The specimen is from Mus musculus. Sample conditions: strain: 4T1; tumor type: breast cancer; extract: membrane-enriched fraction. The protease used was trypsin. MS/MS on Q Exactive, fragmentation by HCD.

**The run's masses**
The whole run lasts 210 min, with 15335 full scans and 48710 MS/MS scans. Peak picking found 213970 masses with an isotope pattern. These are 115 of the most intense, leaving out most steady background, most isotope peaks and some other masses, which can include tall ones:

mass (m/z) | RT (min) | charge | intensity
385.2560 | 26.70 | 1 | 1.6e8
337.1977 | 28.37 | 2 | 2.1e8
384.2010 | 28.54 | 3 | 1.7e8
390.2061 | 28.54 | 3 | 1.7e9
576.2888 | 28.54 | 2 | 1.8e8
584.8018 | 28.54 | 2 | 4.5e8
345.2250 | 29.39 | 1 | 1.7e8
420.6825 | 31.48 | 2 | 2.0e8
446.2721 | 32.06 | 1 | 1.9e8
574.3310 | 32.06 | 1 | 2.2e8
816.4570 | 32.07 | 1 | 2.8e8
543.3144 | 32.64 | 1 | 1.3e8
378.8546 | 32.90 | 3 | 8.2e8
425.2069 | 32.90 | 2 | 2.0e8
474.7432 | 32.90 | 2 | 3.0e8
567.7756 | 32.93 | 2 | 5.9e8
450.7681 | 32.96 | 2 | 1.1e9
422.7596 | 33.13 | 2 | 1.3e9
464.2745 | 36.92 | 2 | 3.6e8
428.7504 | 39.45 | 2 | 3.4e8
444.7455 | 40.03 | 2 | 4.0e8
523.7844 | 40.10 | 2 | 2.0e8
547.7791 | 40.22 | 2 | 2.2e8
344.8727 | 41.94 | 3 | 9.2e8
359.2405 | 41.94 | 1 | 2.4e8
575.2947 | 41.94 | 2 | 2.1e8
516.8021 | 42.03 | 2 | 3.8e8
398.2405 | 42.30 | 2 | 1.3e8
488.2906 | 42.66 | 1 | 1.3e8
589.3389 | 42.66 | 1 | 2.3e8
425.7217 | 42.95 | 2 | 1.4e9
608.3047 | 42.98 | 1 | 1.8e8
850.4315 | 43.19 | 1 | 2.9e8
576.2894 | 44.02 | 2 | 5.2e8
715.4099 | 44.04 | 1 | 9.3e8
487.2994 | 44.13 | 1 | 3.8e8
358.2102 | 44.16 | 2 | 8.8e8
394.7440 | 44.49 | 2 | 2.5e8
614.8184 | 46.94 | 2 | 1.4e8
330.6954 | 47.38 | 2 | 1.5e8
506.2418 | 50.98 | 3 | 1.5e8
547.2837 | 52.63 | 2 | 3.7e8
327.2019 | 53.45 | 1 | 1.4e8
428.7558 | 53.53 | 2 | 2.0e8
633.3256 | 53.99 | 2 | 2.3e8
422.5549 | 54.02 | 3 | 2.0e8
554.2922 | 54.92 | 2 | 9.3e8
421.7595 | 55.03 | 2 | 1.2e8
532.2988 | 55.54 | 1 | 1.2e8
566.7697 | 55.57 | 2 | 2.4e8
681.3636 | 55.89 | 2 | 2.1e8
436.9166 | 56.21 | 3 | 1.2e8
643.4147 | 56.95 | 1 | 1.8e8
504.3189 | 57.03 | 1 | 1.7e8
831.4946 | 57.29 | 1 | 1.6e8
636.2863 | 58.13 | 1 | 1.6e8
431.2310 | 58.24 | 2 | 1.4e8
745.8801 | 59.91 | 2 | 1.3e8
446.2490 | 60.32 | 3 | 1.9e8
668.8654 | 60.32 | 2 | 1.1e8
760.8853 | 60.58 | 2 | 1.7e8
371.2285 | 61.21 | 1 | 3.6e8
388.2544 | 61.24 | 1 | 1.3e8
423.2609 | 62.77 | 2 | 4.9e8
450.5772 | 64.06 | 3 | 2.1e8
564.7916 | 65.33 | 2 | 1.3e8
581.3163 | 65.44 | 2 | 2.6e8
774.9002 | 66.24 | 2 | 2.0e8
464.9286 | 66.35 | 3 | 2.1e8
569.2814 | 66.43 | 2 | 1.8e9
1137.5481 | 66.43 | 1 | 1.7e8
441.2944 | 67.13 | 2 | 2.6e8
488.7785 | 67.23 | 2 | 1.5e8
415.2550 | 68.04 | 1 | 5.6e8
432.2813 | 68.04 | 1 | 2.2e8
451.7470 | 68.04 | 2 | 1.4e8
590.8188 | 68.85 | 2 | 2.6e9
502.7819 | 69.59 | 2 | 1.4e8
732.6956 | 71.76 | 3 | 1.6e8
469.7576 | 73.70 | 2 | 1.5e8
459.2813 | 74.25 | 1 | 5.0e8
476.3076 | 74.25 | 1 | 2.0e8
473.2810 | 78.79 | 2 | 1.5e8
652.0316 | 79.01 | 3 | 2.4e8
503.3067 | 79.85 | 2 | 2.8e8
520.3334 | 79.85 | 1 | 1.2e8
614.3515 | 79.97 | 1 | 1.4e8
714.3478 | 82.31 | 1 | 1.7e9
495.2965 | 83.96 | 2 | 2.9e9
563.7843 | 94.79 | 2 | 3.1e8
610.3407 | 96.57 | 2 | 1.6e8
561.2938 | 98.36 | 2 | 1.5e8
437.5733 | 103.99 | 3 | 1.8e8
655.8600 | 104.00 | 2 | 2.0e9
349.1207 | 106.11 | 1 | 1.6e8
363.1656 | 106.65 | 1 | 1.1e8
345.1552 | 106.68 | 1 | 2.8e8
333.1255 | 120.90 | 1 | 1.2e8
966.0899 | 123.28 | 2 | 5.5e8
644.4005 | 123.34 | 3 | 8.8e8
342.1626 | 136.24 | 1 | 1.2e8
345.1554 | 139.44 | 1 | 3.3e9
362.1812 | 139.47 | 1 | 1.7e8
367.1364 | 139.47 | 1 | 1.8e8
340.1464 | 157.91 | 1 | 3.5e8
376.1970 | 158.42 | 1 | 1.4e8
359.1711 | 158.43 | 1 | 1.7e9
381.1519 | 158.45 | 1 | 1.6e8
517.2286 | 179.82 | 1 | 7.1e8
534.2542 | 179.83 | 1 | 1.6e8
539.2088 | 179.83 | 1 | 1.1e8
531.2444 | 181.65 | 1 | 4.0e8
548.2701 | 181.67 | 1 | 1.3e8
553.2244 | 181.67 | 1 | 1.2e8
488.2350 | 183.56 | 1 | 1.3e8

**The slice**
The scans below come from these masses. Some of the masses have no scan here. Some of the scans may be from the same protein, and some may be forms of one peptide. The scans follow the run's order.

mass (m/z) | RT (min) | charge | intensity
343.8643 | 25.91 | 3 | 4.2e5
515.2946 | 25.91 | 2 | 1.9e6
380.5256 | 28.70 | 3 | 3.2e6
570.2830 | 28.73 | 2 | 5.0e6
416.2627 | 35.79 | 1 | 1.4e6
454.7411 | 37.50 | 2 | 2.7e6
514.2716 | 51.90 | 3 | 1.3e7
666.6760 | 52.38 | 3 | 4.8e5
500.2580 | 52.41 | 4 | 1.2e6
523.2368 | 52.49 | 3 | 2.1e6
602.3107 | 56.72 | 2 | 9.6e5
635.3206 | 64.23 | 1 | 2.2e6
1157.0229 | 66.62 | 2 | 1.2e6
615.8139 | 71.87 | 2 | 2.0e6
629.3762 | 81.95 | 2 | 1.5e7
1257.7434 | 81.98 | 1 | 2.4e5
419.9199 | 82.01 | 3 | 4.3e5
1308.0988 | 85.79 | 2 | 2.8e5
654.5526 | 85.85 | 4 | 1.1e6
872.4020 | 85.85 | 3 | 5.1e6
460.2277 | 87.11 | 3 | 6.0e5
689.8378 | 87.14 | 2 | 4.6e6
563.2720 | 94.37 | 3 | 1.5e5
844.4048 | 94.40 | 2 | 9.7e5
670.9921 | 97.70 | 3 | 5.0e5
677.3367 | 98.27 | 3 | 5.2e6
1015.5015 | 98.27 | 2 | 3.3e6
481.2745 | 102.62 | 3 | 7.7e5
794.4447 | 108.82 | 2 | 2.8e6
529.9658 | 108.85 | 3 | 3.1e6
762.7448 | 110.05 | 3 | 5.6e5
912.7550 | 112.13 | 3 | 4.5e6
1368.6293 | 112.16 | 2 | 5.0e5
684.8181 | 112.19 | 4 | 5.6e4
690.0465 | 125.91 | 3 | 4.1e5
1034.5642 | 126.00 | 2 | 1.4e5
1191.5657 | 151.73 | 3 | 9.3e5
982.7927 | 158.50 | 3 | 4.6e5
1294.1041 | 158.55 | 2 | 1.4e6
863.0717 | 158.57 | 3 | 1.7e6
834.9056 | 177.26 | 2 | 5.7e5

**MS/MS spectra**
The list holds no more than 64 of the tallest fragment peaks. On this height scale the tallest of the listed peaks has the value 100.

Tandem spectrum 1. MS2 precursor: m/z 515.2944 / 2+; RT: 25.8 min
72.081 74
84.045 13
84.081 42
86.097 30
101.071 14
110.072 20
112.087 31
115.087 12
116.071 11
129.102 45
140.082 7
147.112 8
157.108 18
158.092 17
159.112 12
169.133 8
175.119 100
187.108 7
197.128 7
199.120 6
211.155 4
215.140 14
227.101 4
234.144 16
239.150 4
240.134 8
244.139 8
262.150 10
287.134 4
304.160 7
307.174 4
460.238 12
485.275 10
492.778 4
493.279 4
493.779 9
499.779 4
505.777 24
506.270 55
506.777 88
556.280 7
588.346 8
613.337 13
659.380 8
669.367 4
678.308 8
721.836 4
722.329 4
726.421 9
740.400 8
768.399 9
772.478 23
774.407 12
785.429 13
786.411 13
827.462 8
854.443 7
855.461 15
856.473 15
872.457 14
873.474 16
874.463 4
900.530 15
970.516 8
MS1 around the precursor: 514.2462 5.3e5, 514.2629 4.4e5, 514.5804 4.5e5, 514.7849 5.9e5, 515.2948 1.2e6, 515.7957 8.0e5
Annotation:
175.119  y1
304.160  y2
774.407  y6
873.474  y7
485.275  b4
613.337  b5
307.174  b5++
726.421  b6
855.461  b7
157.108  y1-H2O
158.092  y1-NH3
287.134  y2-NH3
239.150  b2-NH3
506.777  precursor-NH3++
72.081  imm V
84.045  imm E-H2O
86.097  imm L/I
101.071  imm Q
112.087  imm R-NH3
Match: RVTQQLER (high)
From: Charged multivesicular body protein 6 (Chmp6, P0C0A3)

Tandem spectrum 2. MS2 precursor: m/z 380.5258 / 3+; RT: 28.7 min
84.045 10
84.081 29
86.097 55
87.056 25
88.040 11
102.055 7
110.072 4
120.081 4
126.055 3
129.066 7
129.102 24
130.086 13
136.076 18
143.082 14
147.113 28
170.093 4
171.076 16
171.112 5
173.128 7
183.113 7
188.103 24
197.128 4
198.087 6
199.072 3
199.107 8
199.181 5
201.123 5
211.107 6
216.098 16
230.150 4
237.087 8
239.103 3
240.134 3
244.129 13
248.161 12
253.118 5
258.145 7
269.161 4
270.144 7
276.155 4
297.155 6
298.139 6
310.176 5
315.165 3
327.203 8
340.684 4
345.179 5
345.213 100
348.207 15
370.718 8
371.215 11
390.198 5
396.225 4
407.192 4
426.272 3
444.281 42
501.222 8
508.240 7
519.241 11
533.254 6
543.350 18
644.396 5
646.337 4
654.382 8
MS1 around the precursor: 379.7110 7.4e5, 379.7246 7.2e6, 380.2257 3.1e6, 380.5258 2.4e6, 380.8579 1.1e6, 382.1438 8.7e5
Annotation:
147.113  y1
276.155  y2
390.198  y3
519.241  y4
244.129  b2
345.179  b3
508.240  b4
129.102  y1-H2O
130.086  y1-NH3
258.145  y2-H2O
84.045  imm E-H2O
84.081  imm K-NH3
86.097  imm L/I
87.056  imm N
88.040  imm D
102.055  imm E
136.076  imm Y
Match: KDTYLENEK (high)
From: Dolichyl-diphosphooligosaccharide--protein glycosyltransferase subunit 1 (Rpn1, Q91YQ5)
Another precursor seems to contribute: NTVVPTK/2 at m/z 379.72, with b2 216.098, y2 248.161, b3 315.165, y3 345.213, y4 444.281, y5 543.350, y6 644.396

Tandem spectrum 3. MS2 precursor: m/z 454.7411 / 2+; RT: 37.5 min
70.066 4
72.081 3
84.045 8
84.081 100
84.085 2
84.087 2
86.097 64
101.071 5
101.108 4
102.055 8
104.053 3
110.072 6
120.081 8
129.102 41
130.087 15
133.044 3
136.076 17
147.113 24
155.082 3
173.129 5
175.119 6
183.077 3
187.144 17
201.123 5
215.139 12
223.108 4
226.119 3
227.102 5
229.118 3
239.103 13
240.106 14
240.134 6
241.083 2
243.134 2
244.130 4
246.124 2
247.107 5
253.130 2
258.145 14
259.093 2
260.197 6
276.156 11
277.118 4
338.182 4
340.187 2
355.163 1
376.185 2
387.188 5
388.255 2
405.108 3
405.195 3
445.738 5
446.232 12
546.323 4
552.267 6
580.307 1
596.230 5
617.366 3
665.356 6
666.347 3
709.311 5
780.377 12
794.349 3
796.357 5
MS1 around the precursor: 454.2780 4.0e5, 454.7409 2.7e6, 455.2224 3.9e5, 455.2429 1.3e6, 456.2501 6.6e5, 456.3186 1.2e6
Annotation:
147.113  y1
276.156  y2
405.195  y3
552.267  y4
665.356  y5
780.377  y6
244.130  b2
129.102  y1-H2O
130.087  y1-NH3
258.145  y2-H2O
387.188  y3-H2O
226.119  b2-H2O
227.102  b2-NH3
340.187  b3-NH3
101.108  a1
445.738  precursor-H2O++
446.232  precursor-NH3++
376.185  int DLF
84.045  imm E-H2O
84.081  imm K-NH3
86.097  imm L/I
102.055  imm E
120.081  imm F
Match: KDLFEEK (medium) / KDIFEEK (very low)
Mass alone cannot separate the I and L versions.
From: Guanine nucleotide-binding protein G(i) subunit alpha-2 (Gnai2, P08752) (or a close relative)

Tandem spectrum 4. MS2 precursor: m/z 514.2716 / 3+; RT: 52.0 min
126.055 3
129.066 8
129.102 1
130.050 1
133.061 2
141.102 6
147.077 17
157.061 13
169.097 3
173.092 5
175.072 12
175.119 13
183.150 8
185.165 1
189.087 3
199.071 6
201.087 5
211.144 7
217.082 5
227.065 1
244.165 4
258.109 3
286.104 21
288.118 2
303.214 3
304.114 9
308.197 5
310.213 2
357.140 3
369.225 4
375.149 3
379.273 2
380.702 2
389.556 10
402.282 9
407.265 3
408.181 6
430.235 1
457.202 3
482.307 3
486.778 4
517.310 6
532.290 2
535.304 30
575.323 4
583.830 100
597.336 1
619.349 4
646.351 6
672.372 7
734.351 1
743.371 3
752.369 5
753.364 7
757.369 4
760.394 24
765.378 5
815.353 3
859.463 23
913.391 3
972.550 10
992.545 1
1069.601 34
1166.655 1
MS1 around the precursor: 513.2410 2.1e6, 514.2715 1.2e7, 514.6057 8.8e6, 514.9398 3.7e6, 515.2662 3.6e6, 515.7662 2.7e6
Annotation:
175.119  y1
303.214  y2
402.282  y3
517.310  y4
646.351  y5
760.394  y6
380.702  y6++
859.463  y7
430.235  y7++
972.550  y8
486.778  y8++
1069.601  y9
535.304  y9++
1166.655  y10
583.830  y10++
619.349  y11++
175.072  b2
304.114  b3
375.149  b4
743.371  y6-NH3
157.061  b2-H2O
286.104  b3-H2O
357.140  b4-H2O
147.077  a2
141.102  int AP-CO
169.097  int AP
173.092  int EA-CO
183.150  int PL-CO
189.087  int SE-CO
199.071  int SE-H2O
201.087  int EA
211.144  int PL
217.082  int SE
288.118  int SEA
308.197  int PPL
310.213  int PLV
407.265  int PPLV
Match: SSEAPPLVNEDVKR (high)
From: Dolichyl-diphosphooligosaccharide--protein glycosyltransferase subunit 1 (Rpn1, Q91YQ5)

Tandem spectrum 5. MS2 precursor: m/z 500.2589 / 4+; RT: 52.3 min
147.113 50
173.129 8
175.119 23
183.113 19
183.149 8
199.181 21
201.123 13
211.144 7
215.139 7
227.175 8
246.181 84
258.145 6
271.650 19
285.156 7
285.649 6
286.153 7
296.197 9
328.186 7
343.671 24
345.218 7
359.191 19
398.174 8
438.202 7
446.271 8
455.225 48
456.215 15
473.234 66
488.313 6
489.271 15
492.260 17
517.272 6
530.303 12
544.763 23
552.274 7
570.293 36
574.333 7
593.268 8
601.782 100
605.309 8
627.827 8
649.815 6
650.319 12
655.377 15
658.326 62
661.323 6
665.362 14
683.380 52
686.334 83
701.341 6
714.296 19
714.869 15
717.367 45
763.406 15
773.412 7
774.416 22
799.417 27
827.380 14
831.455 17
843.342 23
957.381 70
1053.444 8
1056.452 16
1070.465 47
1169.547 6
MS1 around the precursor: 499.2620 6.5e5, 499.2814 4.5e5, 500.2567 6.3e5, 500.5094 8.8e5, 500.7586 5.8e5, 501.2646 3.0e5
Annotation:
147.113  y1
246.181  y2
489.271  y4
701.341  y6
544.763  y9++
601.782  y10++
658.326  y11++
714.869  y12++
763.406  y13++
258.145  b2
473.234  b4
570.293  b5
285.649  b5++
683.380  b6
593.268  y10-NH3++
649.815  y11-NH3++
455.225  b4-H2O
456.215  b4-NH3
552.274  b5-H2O
665.362  b6-H2O
655.377  a6
183.149  int PL-CO
199.181  int LL-CO
211.144  int PL
227.175  int LL
Match: KENTPLLNC[Carbamidomethyl]ARPDQDVK (high)
From: Ephrin-B2 (Efnb2, P52800)

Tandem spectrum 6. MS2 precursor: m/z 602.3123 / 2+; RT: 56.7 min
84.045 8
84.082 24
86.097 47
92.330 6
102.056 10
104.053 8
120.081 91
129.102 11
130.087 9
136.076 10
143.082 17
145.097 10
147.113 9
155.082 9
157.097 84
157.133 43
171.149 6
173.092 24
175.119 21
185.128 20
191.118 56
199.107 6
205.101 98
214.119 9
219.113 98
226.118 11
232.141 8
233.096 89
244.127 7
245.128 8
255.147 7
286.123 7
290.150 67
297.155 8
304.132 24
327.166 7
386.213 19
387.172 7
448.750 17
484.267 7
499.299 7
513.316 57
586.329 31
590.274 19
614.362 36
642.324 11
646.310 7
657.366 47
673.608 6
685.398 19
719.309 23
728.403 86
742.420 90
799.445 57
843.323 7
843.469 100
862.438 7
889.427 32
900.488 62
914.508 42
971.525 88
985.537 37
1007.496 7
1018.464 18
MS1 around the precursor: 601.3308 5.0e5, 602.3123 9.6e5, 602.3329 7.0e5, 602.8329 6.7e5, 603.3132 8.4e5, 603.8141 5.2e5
Annotation:
175.119  y1
386.213  y4
499.299  y5
586.329  y6
657.366  y7
728.403  y8
799.445  y9
900.488  y10
971.525  y11
233.096  b2
304.132  b3
255.147  y2-NH3
286.123  b3-H2O
387.172  b4-H2O
205.101  a2
214.119  int AAA
226.118  int ATA-H2O
244.127  int ATA
86.097  imm L/I
104.053  imm M
Match: TMATAAASIGGPR (high)
From: Proton-transporting V-type ATPase complex assembly regulator TMEM9 (Tmem9, Q9CR23)
Another precursor seems to contribute: FAAATGATPIAGR/2 at m/z 602.33, with b2 219.113, y2 232.141, b3 290.150, y5 513.316, y6 614.362, y7 685.398, y8 742.420, y9 843.469, y10 914.508, y11 985.537

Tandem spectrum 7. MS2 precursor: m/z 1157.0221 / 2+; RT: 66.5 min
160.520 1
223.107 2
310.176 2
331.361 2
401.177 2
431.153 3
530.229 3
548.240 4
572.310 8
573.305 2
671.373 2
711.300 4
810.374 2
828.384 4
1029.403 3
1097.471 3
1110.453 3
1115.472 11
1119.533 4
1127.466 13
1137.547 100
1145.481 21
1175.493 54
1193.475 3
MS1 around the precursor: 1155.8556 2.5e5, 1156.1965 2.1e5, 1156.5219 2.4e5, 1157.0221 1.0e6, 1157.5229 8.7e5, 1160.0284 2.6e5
Annotation: none made
Match: unassigned

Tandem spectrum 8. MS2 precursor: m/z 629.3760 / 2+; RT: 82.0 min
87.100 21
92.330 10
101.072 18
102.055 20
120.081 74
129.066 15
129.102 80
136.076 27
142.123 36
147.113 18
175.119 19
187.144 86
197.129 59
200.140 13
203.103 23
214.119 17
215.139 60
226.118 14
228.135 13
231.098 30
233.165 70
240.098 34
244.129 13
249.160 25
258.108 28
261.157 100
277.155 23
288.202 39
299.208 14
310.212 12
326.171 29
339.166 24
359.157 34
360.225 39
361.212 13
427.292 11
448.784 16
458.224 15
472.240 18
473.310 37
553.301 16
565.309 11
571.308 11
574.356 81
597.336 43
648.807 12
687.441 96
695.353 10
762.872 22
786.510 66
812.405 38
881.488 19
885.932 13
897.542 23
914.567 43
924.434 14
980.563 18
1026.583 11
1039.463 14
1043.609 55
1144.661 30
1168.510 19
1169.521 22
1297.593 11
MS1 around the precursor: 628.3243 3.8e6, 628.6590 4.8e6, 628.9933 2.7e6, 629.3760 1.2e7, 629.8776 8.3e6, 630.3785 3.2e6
Annotation:
147.113  y1
261.157  y2
360.225  y3
473.310  y4
574.356  y5
687.441  y6
786.510  y7
914.567  y8
1043.609  y9
1144.661  y10
215.139  b2
472.240  b4
571.308  b5
129.102  y1-H2O
244.129  y2-NH3
897.542  y8-NH3
448.784  y8-H2O++
1026.583  y9-NH3
197.129  b2-H2O
326.171  b3-H2O
553.301  b5-H2O
980.563  b9-NH3
187.144  a2
200.140  int QV-CO
203.103  int TE-CO
214.119  int VN
228.135  int QV
231.098  int TE
240.098  int EQ-H2O
258.108  int EQ
359.157  int TEQ
427.292  int VLTL
458.224  int TEQV
101.072  imm Q
102.055  imm E
Match: ITEQVLTLVNK (high)
From: Dolichyl-diphosphooligosaccharide--protein glycosyltransferase subunit 1 (Rpn1, Q91YQ5)

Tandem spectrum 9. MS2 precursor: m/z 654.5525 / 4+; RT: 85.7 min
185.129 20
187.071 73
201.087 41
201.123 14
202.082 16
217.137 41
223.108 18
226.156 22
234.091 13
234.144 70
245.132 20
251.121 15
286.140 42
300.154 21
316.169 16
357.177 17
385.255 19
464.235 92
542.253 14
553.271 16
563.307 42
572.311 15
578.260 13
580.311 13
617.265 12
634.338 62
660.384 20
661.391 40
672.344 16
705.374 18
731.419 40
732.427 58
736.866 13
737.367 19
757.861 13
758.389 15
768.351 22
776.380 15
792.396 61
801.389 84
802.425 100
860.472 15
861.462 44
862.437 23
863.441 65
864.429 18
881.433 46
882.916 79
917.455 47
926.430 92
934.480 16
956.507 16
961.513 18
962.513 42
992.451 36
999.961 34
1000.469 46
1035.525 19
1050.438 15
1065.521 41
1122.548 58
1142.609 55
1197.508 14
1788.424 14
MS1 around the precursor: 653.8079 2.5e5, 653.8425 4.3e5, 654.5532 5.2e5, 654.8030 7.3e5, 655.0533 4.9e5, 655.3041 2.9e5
Annotation:
234.144  y2
464.235  y4
563.307  y5
634.338  y6
705.374  y7
802.425  y8
917.455  y9
1142.609  y11
672.344  y13++
736.866  y14++
801.389  y15++
882.916  y16++
926.430  y17++
999.961  y18++
187.071  b2
286.140  b3
357.177  b4
617.265  b6
792.396  y15-H2O++
201.087  int AE
201.123  int VT
202.082  int SN
226.156  int PK
300.154  int EVA
580.311  int PKDPAA
737.367  y14++ isotope
1000.469  y18++ isotope
Match: GEVAEMFSYEESNPKDPAAVTESK (high)
From: a variant or close relative of Signal peptide peptidase (Hm13, Q9D8V0)

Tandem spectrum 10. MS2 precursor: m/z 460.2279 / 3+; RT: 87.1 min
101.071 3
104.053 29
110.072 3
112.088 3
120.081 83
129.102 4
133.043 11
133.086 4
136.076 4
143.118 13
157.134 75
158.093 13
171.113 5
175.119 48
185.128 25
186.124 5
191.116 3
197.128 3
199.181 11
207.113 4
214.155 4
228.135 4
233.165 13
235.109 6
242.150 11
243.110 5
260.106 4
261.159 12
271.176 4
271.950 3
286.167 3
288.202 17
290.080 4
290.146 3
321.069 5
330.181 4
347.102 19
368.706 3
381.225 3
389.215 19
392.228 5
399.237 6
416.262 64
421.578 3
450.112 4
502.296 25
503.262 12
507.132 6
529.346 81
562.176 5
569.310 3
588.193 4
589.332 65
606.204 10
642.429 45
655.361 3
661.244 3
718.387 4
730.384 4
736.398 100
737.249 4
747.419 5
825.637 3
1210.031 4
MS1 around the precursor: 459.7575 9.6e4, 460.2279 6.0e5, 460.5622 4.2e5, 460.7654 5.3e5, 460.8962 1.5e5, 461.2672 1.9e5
Annotation:
175.119  y1
288.202  y2
416.262  y3
529.346  y4
642.429  y5
260.106  b2
606.204  b5
737.249  b6
158.093  y1-NH3
271.176  y2-NH3
399.237  y3-NH3
588.193  b5-H2O
347.102  int C[Carbamidomethyl]EG
450.112  int C[Carbamidomethyl]C[Carbamidomethyl]E
507.132  int C[Carbamidomethyl]C[Carbamidomethyl]EG
101.071  imm Q
104.053  imm M
112.088  imm R-NH3
133.043  imm C(cam)
Match: VC[Carbamidomethyl]C[Carbamidomethyl]EGMLIQLR (high)
From: PAT complex subunit CCDC47 (Ccdc47, Q9D024)

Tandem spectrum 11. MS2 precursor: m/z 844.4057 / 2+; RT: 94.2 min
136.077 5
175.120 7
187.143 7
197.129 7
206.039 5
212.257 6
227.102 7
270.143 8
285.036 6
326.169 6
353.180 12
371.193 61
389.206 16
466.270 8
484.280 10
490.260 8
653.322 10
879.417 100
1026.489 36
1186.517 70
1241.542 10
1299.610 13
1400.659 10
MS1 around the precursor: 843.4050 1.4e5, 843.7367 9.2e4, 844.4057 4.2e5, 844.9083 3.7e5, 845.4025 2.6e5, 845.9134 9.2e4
Annotation:
490.260  y5
653.322  y6
879.417  y8
1026.489  y9
1186.517  y10
1400.659  y12
389.206  b4
1299.610  b11
270.143  b3-H2O
371.193  b4-H2O
484.280  b5-H2O
227.102  int PE
136.077  imm Y
Match: SSLTIC[Carbamidomethyl]FPEYTGANK (high)
From: Guanine nucleotide-binding protein G(i) subunit alpha-2 (Gnai2, P08752)

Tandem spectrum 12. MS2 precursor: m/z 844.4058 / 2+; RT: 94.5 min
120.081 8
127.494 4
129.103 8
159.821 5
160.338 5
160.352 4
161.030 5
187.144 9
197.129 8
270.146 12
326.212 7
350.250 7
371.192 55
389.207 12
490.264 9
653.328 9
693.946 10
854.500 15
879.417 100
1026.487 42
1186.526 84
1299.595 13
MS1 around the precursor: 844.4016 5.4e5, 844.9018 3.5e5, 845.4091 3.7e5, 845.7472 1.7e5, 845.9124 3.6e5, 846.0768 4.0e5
Same precursor as scan 11 and at about the same time. Recurring here: that scan's b4, b11, y5, y6, y8, y9 and y10.
Annotation:
490.264  y5
653.328  y6
879.417  y8
1026.487  y9
1186.526  y10
389.207  b4
1299.595  b11
129.103  y1-H2O
270.146  b3-H2O
371.192  b4-H2O
120.081  imm F
Match: SSLTIC[Carbamidomethyl]FPEYTGANK (high)
From: Guanine nucleotide-binding protein G(i) subunit alpha-2 (Gnai2, P08752)

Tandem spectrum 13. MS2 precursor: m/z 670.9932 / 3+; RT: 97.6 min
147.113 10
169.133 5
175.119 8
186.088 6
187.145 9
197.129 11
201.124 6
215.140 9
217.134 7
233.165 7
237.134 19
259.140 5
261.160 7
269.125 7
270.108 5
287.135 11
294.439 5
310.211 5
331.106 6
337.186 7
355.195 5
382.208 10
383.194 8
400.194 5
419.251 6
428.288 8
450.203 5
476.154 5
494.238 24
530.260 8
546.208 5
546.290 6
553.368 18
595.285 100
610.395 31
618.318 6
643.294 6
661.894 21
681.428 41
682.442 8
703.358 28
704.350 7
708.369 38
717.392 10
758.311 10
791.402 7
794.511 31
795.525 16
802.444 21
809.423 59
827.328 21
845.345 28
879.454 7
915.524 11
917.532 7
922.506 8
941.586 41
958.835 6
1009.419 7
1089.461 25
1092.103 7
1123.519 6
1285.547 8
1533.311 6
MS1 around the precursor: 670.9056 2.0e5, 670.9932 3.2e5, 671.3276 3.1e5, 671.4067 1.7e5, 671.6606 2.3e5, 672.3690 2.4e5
Annotation:
175.119  y1
494.238  y4
595.285  y5
708.369  y6
809.423  y7
922.506  y8
237.134  b2
400.194  b3
643.294  b5
758.311  b6
845.345  b7
1089.461  b9
259.140  y2-NH3
791.402  y7-H2O
618.318  y11-H2O++
827.328  b7-H2O
187.145  int LT-CO
197.129  int LT-H2O
215.140  int LT
233.165  int FL-CO
261.160  int FL
Match: VHYENN[Deamidated]SPFLTITSMTR (medium) / VHYEN[Deamidated]NSPFLTITSMTR (very low)
Positional isomers that this scan does not fully resolve.
From: Dolichyl-diphosphooligosaccharide--protein glycosyltransferase subunit 1 (Rpn1, Q91YQ5)

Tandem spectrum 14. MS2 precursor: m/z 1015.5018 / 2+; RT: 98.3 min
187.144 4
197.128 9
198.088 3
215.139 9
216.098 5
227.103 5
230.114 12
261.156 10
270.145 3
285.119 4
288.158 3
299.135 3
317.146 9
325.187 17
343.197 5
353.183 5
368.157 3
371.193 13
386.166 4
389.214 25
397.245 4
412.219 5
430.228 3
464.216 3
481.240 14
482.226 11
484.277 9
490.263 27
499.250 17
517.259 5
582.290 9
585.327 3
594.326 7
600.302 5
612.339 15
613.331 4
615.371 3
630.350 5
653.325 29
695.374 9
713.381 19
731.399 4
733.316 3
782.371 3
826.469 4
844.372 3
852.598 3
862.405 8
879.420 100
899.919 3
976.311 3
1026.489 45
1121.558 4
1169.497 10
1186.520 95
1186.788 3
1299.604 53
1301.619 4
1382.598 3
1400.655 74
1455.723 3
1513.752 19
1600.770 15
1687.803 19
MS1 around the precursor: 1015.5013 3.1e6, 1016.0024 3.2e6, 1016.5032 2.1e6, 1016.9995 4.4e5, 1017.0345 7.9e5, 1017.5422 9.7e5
Relative to scan 12, the neutral mass is about 342.19 Da heavier. Shared peaks include scan 12's y5, y6, y8, y9 and y10. Moved by the same mass: scan 12's b4 to 731.399 (b7 here).
Annotation:
261.156  y2
389.214  y4
490.263  y5
653.325  y6
782.371  y7
879.420  y8
1026.489  y9
1186.520  y10
1299.604  y11
1400.655  y12
1513.752  y13
1600.770  y14
1687.803  y15
215.139  b2
343.197  b3
430.228  b4
517.259  b5
630.350  b6
731.399  b7
862.405  y8-NH3
1169.497  y10-NH3
899.919  y16-NH3++
197.128  b2-H2O
325.187  b3-H2O
412.219  b4-H2O
499.250  b5-H2O
612.339  b6-H2O
713.381  b7-H2O
826.469  b8-H2O
187.144  a2
198.088  int QS-H2O
216.098  int QS
227.103  int PE
230.114  int TQ
270.145  int SSL-H2O
288.158  int SSL
299.135  int TQS-H2O
317.146  int TQS
Match: ITQSSLTIC[Carbamidomethyl]FPEYTGANK (high)
From: Guanine nucleotide-binding protein G(i) subunit alpha-2 (Gnai2, P08752)

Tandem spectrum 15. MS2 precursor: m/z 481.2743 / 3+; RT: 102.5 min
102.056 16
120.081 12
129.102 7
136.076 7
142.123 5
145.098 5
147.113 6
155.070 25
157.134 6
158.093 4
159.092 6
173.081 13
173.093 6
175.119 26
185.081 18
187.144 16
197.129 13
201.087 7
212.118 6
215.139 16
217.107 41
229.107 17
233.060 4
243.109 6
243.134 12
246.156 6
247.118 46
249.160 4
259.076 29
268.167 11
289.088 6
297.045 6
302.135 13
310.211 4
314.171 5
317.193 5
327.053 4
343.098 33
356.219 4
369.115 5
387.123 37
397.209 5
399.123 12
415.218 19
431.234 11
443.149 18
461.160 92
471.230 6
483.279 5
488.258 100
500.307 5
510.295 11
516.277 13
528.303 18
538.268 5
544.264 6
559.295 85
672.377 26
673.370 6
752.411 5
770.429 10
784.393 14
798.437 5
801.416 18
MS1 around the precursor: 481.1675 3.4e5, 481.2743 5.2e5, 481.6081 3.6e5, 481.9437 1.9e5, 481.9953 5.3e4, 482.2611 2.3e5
Annotation:
175.119  y1
246.156  y2
317.193  y3
431.234  y4
488.258  y5
559.295  y6
672.377  y7
801.416  y8
215.139  b2
415.218  b4
528.303  b5
770.429  b7
158.093  y1-NH3
471.230  y5-NH3
784.393  y8-NH3
197.129  b2-H2O
268.167  b3-H2O
397.209  b4-H2O
510.295  b5-H2O
752.411  b7-H2O
187.144  a2
500.307  a5
145.098  int TA-CO
173.093  int TA
201.087  int AE
243.109  int AGN
243.134  int EI
302.135  int TAE
314.171  int AEI
356.219  int EIL
102.056  imm E
Match: LTAEILELAGNAAR (high)
From: Histone H2AX (H2ax, P27661) (or a close relative)

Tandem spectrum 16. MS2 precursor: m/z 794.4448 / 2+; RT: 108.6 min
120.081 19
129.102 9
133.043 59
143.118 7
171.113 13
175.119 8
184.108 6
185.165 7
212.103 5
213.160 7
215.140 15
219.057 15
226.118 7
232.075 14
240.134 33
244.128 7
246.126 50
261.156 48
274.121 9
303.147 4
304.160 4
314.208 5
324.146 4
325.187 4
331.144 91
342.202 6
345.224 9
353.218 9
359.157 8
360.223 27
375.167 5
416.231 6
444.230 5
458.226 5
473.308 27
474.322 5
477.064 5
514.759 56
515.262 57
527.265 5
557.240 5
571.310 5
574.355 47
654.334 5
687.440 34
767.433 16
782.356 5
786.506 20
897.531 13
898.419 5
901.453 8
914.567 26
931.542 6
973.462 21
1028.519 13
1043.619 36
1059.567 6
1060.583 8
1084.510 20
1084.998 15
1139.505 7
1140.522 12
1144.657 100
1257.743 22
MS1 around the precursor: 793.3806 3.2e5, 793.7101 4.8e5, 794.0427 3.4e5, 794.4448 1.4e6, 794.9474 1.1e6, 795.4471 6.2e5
Compared with scan 8, this peptide measures about 330.14 Da heavier. The peaks in common include scan 8's y3, y4, y5, y6, y7, y8, y9 and y10. Moved by the same mass: that scan's b5 to 901.453 (b8 here).
Annotation:
261.156  y2
360.223  y3
473.308  y4
574.355  y5
687.440  y6
786.506  y7
914.567  y8
1043.619  y9
1144.657  y10
1257.743  y11
171.113  b2
331.144  b3
444.230  b4
901.453  b8
129.102  y1-H2O
244.128  y2-NH3
897.531  y8-NH3
527.265  b5-H2O
143.118  a2
303.147  a3
416.231  a4
185.165  int VL-CO
213.160  int VL
215.140  int IT
232.075  int AC[Carbamidomethyl]
246.126  int C[Carbamidomethyl]I-CO
274.121  int C[Carbamidomethyl]I
314.208  int VLT
359.157  int TEQ
375.167  int C[Carbamidomethyl]IT
458.226  int TEQV
133.043  imm C(cam)
Match: VAC[Carbamidomethyl]ITEQVLTLVNK (high)
From: Dolichyl-diphosphooligosaccharide--protein glycosyltransferase subunit 1 (Rpn1, Q91YQ5)

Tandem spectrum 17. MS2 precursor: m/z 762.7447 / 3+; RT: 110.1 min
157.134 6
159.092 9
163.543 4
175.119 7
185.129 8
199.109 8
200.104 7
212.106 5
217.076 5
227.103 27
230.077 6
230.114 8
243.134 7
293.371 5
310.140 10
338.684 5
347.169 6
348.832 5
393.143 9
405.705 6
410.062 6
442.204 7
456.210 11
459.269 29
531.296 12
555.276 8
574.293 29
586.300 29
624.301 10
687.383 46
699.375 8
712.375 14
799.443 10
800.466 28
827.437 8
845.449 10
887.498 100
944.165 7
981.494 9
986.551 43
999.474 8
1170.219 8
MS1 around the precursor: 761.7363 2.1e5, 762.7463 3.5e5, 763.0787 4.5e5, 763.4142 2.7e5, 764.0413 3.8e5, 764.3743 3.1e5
Annotation:
175.119  y1
459.269  y4
574.293  y5
687.383  y6
800.466  y7
887.498  y8
986.551  y9
347.169  b3
531.296  b5
845.449  b8
712.375  y13-H2O++
827.437  b8-H2O
157.134  int AL-CO
185.129  int AL
199.109  int PE-CO
200.104  int AQ
227.103  int PE
230.077  int DN
230.114  int TQ
456.210  int PETQ
555.276  int PETQV
Match: FAQALQSVPETQVSILDNGLR (high)
From: Cytochrome b-c1 complex subunit 1, mitochondrial (Uqcrc1, Q9CZ13)

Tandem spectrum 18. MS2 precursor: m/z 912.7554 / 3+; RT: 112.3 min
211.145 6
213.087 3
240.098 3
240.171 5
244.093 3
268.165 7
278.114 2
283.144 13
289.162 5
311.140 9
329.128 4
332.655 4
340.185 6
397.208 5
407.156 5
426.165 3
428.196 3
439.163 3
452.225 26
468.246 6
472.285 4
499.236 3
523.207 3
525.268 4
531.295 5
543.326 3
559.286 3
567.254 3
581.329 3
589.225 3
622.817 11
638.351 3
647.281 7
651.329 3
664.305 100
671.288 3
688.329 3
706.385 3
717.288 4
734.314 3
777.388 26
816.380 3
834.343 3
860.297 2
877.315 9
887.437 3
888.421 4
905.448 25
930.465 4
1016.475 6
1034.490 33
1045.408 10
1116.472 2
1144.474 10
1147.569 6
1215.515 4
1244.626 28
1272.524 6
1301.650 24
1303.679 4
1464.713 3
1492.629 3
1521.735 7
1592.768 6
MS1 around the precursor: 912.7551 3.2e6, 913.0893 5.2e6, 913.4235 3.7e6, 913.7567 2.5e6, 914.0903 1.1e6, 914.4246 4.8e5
Annotation:
289.162  y2
452.225  y3
567.254  y4
664.305  y5
332.655  y5++
777.388  y6
905.448  y7
1034.490  y8
1147.569  y9
1244.626  y10
622.817  y10++
1301.650  y11
651.329  y11++
1464.713  y12
1521.735  y13
1592.768  y14
930.465  y17++
311.140  b2
589.225  b4
717.288  b5
877.315  b6
1045.408  b8
1144.474  b9
1215.515  b10
1272.524  b11
1492.629  b13
647.281  y5-NH3
887.437  y7-H2O
888.421  y7-NH3
1016.475  y8-H2O
860.297  b6-NH3
283.144  a2
211.145  int PI
213.087  int PD
244.093  int DQ
268.165  int PAV
278.114  int YN
329.128  int C[Carbamidomethyl]PA
340.185  int PIE
397.208  int GPIE
407.156  int YDQ
426.165  int FYD
428.196  int C[Carbamidomethyl]PAV
468.246  int PIEQ
559.286  int PAVAGY
581.329  int PIEQL
Match: YFYDQC[Carbamidomethyl]PAVAGYGPIEQLPDYNR (high)
From: Cytochrome b-c1 complex subunit 1, mitochondrial (Uqcrc1, Q9CZ13)

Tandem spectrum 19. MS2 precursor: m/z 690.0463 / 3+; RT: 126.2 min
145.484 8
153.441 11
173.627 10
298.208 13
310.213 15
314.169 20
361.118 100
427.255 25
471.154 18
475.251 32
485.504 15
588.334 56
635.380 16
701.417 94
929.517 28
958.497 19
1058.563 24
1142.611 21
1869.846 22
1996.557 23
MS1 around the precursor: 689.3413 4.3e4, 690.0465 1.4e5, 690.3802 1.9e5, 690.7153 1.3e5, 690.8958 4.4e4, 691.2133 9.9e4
Annotation:
475.251  y4
588.334  y5
701.417  y6
929.517  y8
1058.563  y9
314.169  b3
427.255  b4
Match: LEALLQGGEVEEVILQAEK (fairly high)
From: NADH dehydrogenase [ubiquinone] 1 alpha subcomplex subunit 5 (Ndufa5, Q9CPP6)

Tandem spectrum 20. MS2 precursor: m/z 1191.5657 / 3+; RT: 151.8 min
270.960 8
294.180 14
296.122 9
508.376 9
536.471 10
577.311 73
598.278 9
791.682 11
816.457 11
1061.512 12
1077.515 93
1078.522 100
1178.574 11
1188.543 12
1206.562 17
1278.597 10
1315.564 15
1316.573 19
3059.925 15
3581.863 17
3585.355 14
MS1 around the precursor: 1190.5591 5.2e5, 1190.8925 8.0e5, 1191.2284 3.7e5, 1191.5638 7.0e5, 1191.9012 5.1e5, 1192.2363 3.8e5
Annotation: none made
Match: unknown

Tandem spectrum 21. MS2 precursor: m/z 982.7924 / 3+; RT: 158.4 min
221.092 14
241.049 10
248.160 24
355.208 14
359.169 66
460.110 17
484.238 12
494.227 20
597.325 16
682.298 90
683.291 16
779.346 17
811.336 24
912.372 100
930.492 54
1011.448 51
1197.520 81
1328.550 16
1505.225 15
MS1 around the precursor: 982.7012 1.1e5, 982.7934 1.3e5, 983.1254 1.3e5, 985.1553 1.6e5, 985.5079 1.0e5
Annotation:
248.160  y2
494.227  y4
682.298  y6
811.336  y7
912.372  y8
1011.448  y9
1197.520  y11
221.092  int YG
484.238  int PDSLA
597.325  int PDSLAI
Match: SGAKYGLPDSLAILSEM[Oxidation]GEVTEGMMDTK (fairly high)
From: PAT complex subunit CCDC47 (Ccdc47, Q9D024)

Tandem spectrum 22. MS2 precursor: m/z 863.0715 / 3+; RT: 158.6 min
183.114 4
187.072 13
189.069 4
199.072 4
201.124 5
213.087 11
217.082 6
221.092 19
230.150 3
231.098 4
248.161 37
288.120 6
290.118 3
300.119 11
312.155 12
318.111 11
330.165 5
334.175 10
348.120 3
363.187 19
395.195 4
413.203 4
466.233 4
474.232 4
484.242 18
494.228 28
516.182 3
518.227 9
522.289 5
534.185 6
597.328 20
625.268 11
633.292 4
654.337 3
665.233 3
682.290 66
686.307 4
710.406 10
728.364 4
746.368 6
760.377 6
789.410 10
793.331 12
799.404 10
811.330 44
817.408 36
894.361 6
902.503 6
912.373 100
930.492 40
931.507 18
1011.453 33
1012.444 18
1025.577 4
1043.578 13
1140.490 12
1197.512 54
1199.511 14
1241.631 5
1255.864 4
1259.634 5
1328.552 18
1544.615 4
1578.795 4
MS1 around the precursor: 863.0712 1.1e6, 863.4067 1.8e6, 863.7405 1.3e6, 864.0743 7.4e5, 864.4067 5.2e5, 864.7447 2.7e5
Relative to scan 21, this peptide measures about 359.16 Da lighter. Shared peaks include that scan's y2, y4, y6, y7, y8, y9 and y11.
Annotation:
248.161  y2
363.187  y3
494.228  y4
625.268  y5
682.290  y6
811.330  y7
912.373  y8
1011.453  y9
1140.490  y10
1197.512  y11
1328.552  y12
1544.615  y14
221.092  b2
334.175  b3
633.292  b6
746.368  b7
817.408  b8
930.492  b9
1043.578  b10
230.150  y2-H2O
894.361  y8-H2O
728.364  b7-H2O
799.404  b8-H2O
1241.631  b12-H2O
789.410  a8
902.503  a9
183.114  int SL-H2O
187.072  int GE
189.069  int MG
199.072  int SE-H2O
201.124  int SL
213.087  int PD
217.082  int SE
231.098  int TE
288.120  int TEG
300.119  int PDS
312.155  int LSE-H2O
318.111  int EMG
330.165  int LSE
348.120  int SEM
413.203  int LPDS
484.242  int PDSLA
Match: YGLPDSLAILSEMGEVTEGMMDTK (high)
From: PAT complex subunit CCDC47 (Ccdc47, Q9D024)

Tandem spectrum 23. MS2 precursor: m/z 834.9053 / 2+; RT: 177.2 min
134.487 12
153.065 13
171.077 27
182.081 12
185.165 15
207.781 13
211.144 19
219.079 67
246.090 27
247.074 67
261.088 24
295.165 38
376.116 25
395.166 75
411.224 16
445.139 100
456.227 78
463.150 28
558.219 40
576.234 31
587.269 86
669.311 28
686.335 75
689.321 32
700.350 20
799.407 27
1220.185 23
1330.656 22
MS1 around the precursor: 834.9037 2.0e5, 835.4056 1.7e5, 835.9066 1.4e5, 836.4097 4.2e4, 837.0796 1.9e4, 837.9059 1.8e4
Annotation:
182.081  y1
295.165  y2
247.074  b2
376.116  b3
463.150  b4
576.234  b5
689.321  b6
445.139  b4-H2O
558.219  b5-H2O
219.079  a2
211.144  int LP
246.090  int MN
261.088  int ME
456.227  int PLMN
587.269  int PLMNM
686.335  int PLMNMV
Match: DMESLLPLMNMVIY (high)
From: PAT complex subunit CCDC47 (Ccdc47, Q9D024)

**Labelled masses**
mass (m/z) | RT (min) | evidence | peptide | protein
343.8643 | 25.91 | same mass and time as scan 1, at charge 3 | RVTQQLER | Chmp6
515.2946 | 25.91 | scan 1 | RVTQQLER | Chmp6
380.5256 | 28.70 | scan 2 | KDTYLENEK | Rpn1
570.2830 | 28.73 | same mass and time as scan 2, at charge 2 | KDTYLENEK | Rpn1
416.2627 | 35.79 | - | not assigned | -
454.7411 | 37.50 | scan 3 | KDLFEEK (I or L uncertain) | Gnai2 (or a close relative)
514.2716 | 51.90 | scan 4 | SSEAPPLVNEDVKR | Rpn1
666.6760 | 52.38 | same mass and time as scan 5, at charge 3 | KENTPLLNC[Carbamidomethyl]ARPDQDVK | Efnb2
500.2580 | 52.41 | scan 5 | KENTPLLNC[Carbamidomethyl]ARPDQDVK | Efnb2
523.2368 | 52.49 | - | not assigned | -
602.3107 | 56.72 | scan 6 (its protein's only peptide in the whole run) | TMATAAASIGGPR | Tmem9 (rests on one peptide)
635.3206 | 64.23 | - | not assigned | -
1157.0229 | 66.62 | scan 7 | not assigned | -
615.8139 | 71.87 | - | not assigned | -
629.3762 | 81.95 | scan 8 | ITEQVLTLVNK | Rpn1
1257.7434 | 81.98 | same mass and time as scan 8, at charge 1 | ITEQVLTLVNK | Rpn1
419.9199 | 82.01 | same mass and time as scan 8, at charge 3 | ITEQVLTLVNK | Rpn1
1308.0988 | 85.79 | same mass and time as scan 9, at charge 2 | GEVAEMFSYEESNPKDPAAVTESK | a variant or close relative of Hm13
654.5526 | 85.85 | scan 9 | GEVAEMFSYEESNPKDPAAVTESK | a variant or close relative of Hm13
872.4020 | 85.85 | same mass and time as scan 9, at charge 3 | GEVAEMFSYEESNPKDPAAVTESK | a variant or close relative of Hm13
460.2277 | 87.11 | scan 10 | VC[Carbamidomethyl]C[Carbamidomethyl]EGMLIQLR | Ccdc47
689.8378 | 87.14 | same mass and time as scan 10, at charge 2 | VC[Carbamidomethyl]C[Carbamidomethyl]EGMLIQLR | Ccdc47
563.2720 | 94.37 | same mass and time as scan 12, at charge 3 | SSLTIC[Carbamidomethyl]FPEYTGANK | Gnai2
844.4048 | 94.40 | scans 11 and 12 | SSLTIC[Carbamidomethyl]FPEYTGANK | Gnai2
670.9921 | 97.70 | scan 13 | VHYENN[Deamidated]SPFLTITSMTR (site uncertain) | Rpn1
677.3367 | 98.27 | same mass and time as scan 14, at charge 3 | ITQSSLTIC[Carbamidomethyl]FPEYTGANK | Gnai2
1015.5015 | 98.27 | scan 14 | ITQSSLTIC[Carbamidomethyl]FPEYTGANK | Gnai2
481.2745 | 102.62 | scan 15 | LTAEILELAGNAAR | H2ax (or a close relative)
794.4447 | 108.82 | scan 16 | VAC[Carbamidomethyl]ITEQVLTLVNK | Rpn1
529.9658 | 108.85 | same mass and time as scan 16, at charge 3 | VAC[Carbamidomethyl]ITEQVLTLVNK | Rpn1
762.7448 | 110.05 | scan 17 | FAQALQSVPETQVSILDNGLR | Uqcrc1
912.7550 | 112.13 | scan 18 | YFYDQC[Carbamidomethyl]PAVAGYGPIEQLPDYNR | Uqcrc1
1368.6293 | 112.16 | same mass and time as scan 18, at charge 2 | YFYDQC[Carbamidomethyl]PAVAGYGPIEQLPDYNR | Uqcrc1
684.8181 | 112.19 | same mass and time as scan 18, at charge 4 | YFYDQC[Carbamidomethyl]PAVAGYGPIEQLPDYNR | Uqcrc1
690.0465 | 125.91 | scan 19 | LEALLQGGEVEEVILQAEK | Ndufa5
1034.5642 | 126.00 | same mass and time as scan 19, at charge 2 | LEALLQGGEVEEVILQAEK | Ndufa5
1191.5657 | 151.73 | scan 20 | not assigned | -
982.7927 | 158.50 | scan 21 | SGAKYGLPDSLAILSEM[Oxidation]GEVTEGMMDTK | Ccdc47
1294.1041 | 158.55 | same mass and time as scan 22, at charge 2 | YGLPDSLAILSEMGEVTEGMMDTK | Ccdc47
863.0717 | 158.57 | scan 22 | YGLPDSLAILSEMGEVTEGMMDTK | Ccdc47
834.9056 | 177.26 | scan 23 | DMESLLPLMNMVIY | Ccdc47

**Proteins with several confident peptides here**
- Scans 2, 4, 8, 13 and 16: 5 peptides of Dolichyl-diphosphooligosaccharide--protein glycosyltransferase subunit 1 (Rpn1, Q91YQ5). These scans cover residues 26-39, 217-233, 476-489 and 580-588 of its 608 residues.
- Scans 3, 11, 12 and 14: 3 peptides of Guanine nucleotide-binding protein G(i) subunit alpha-2 (Gnai2, P08752). These scans cover residues 272-296 of its 355 residues. 1 of the peptides could also come from a close relative.
- Scans 10, 21, 22 and 23: 4 peptides of PAT complex subunit CCDC47 (Ccdc47, Q9D024). These scans cover residues 213-223, 289-316 and 375-388 of its 483 residues.
- Scans 17 and 18: 2 peptides of Cytochrome b-c1 complex subunit 1, mitochondrial (Uqcrc1, Q9CZ13). These scans cover residues 38-58 and 448-470 of its 480 residues.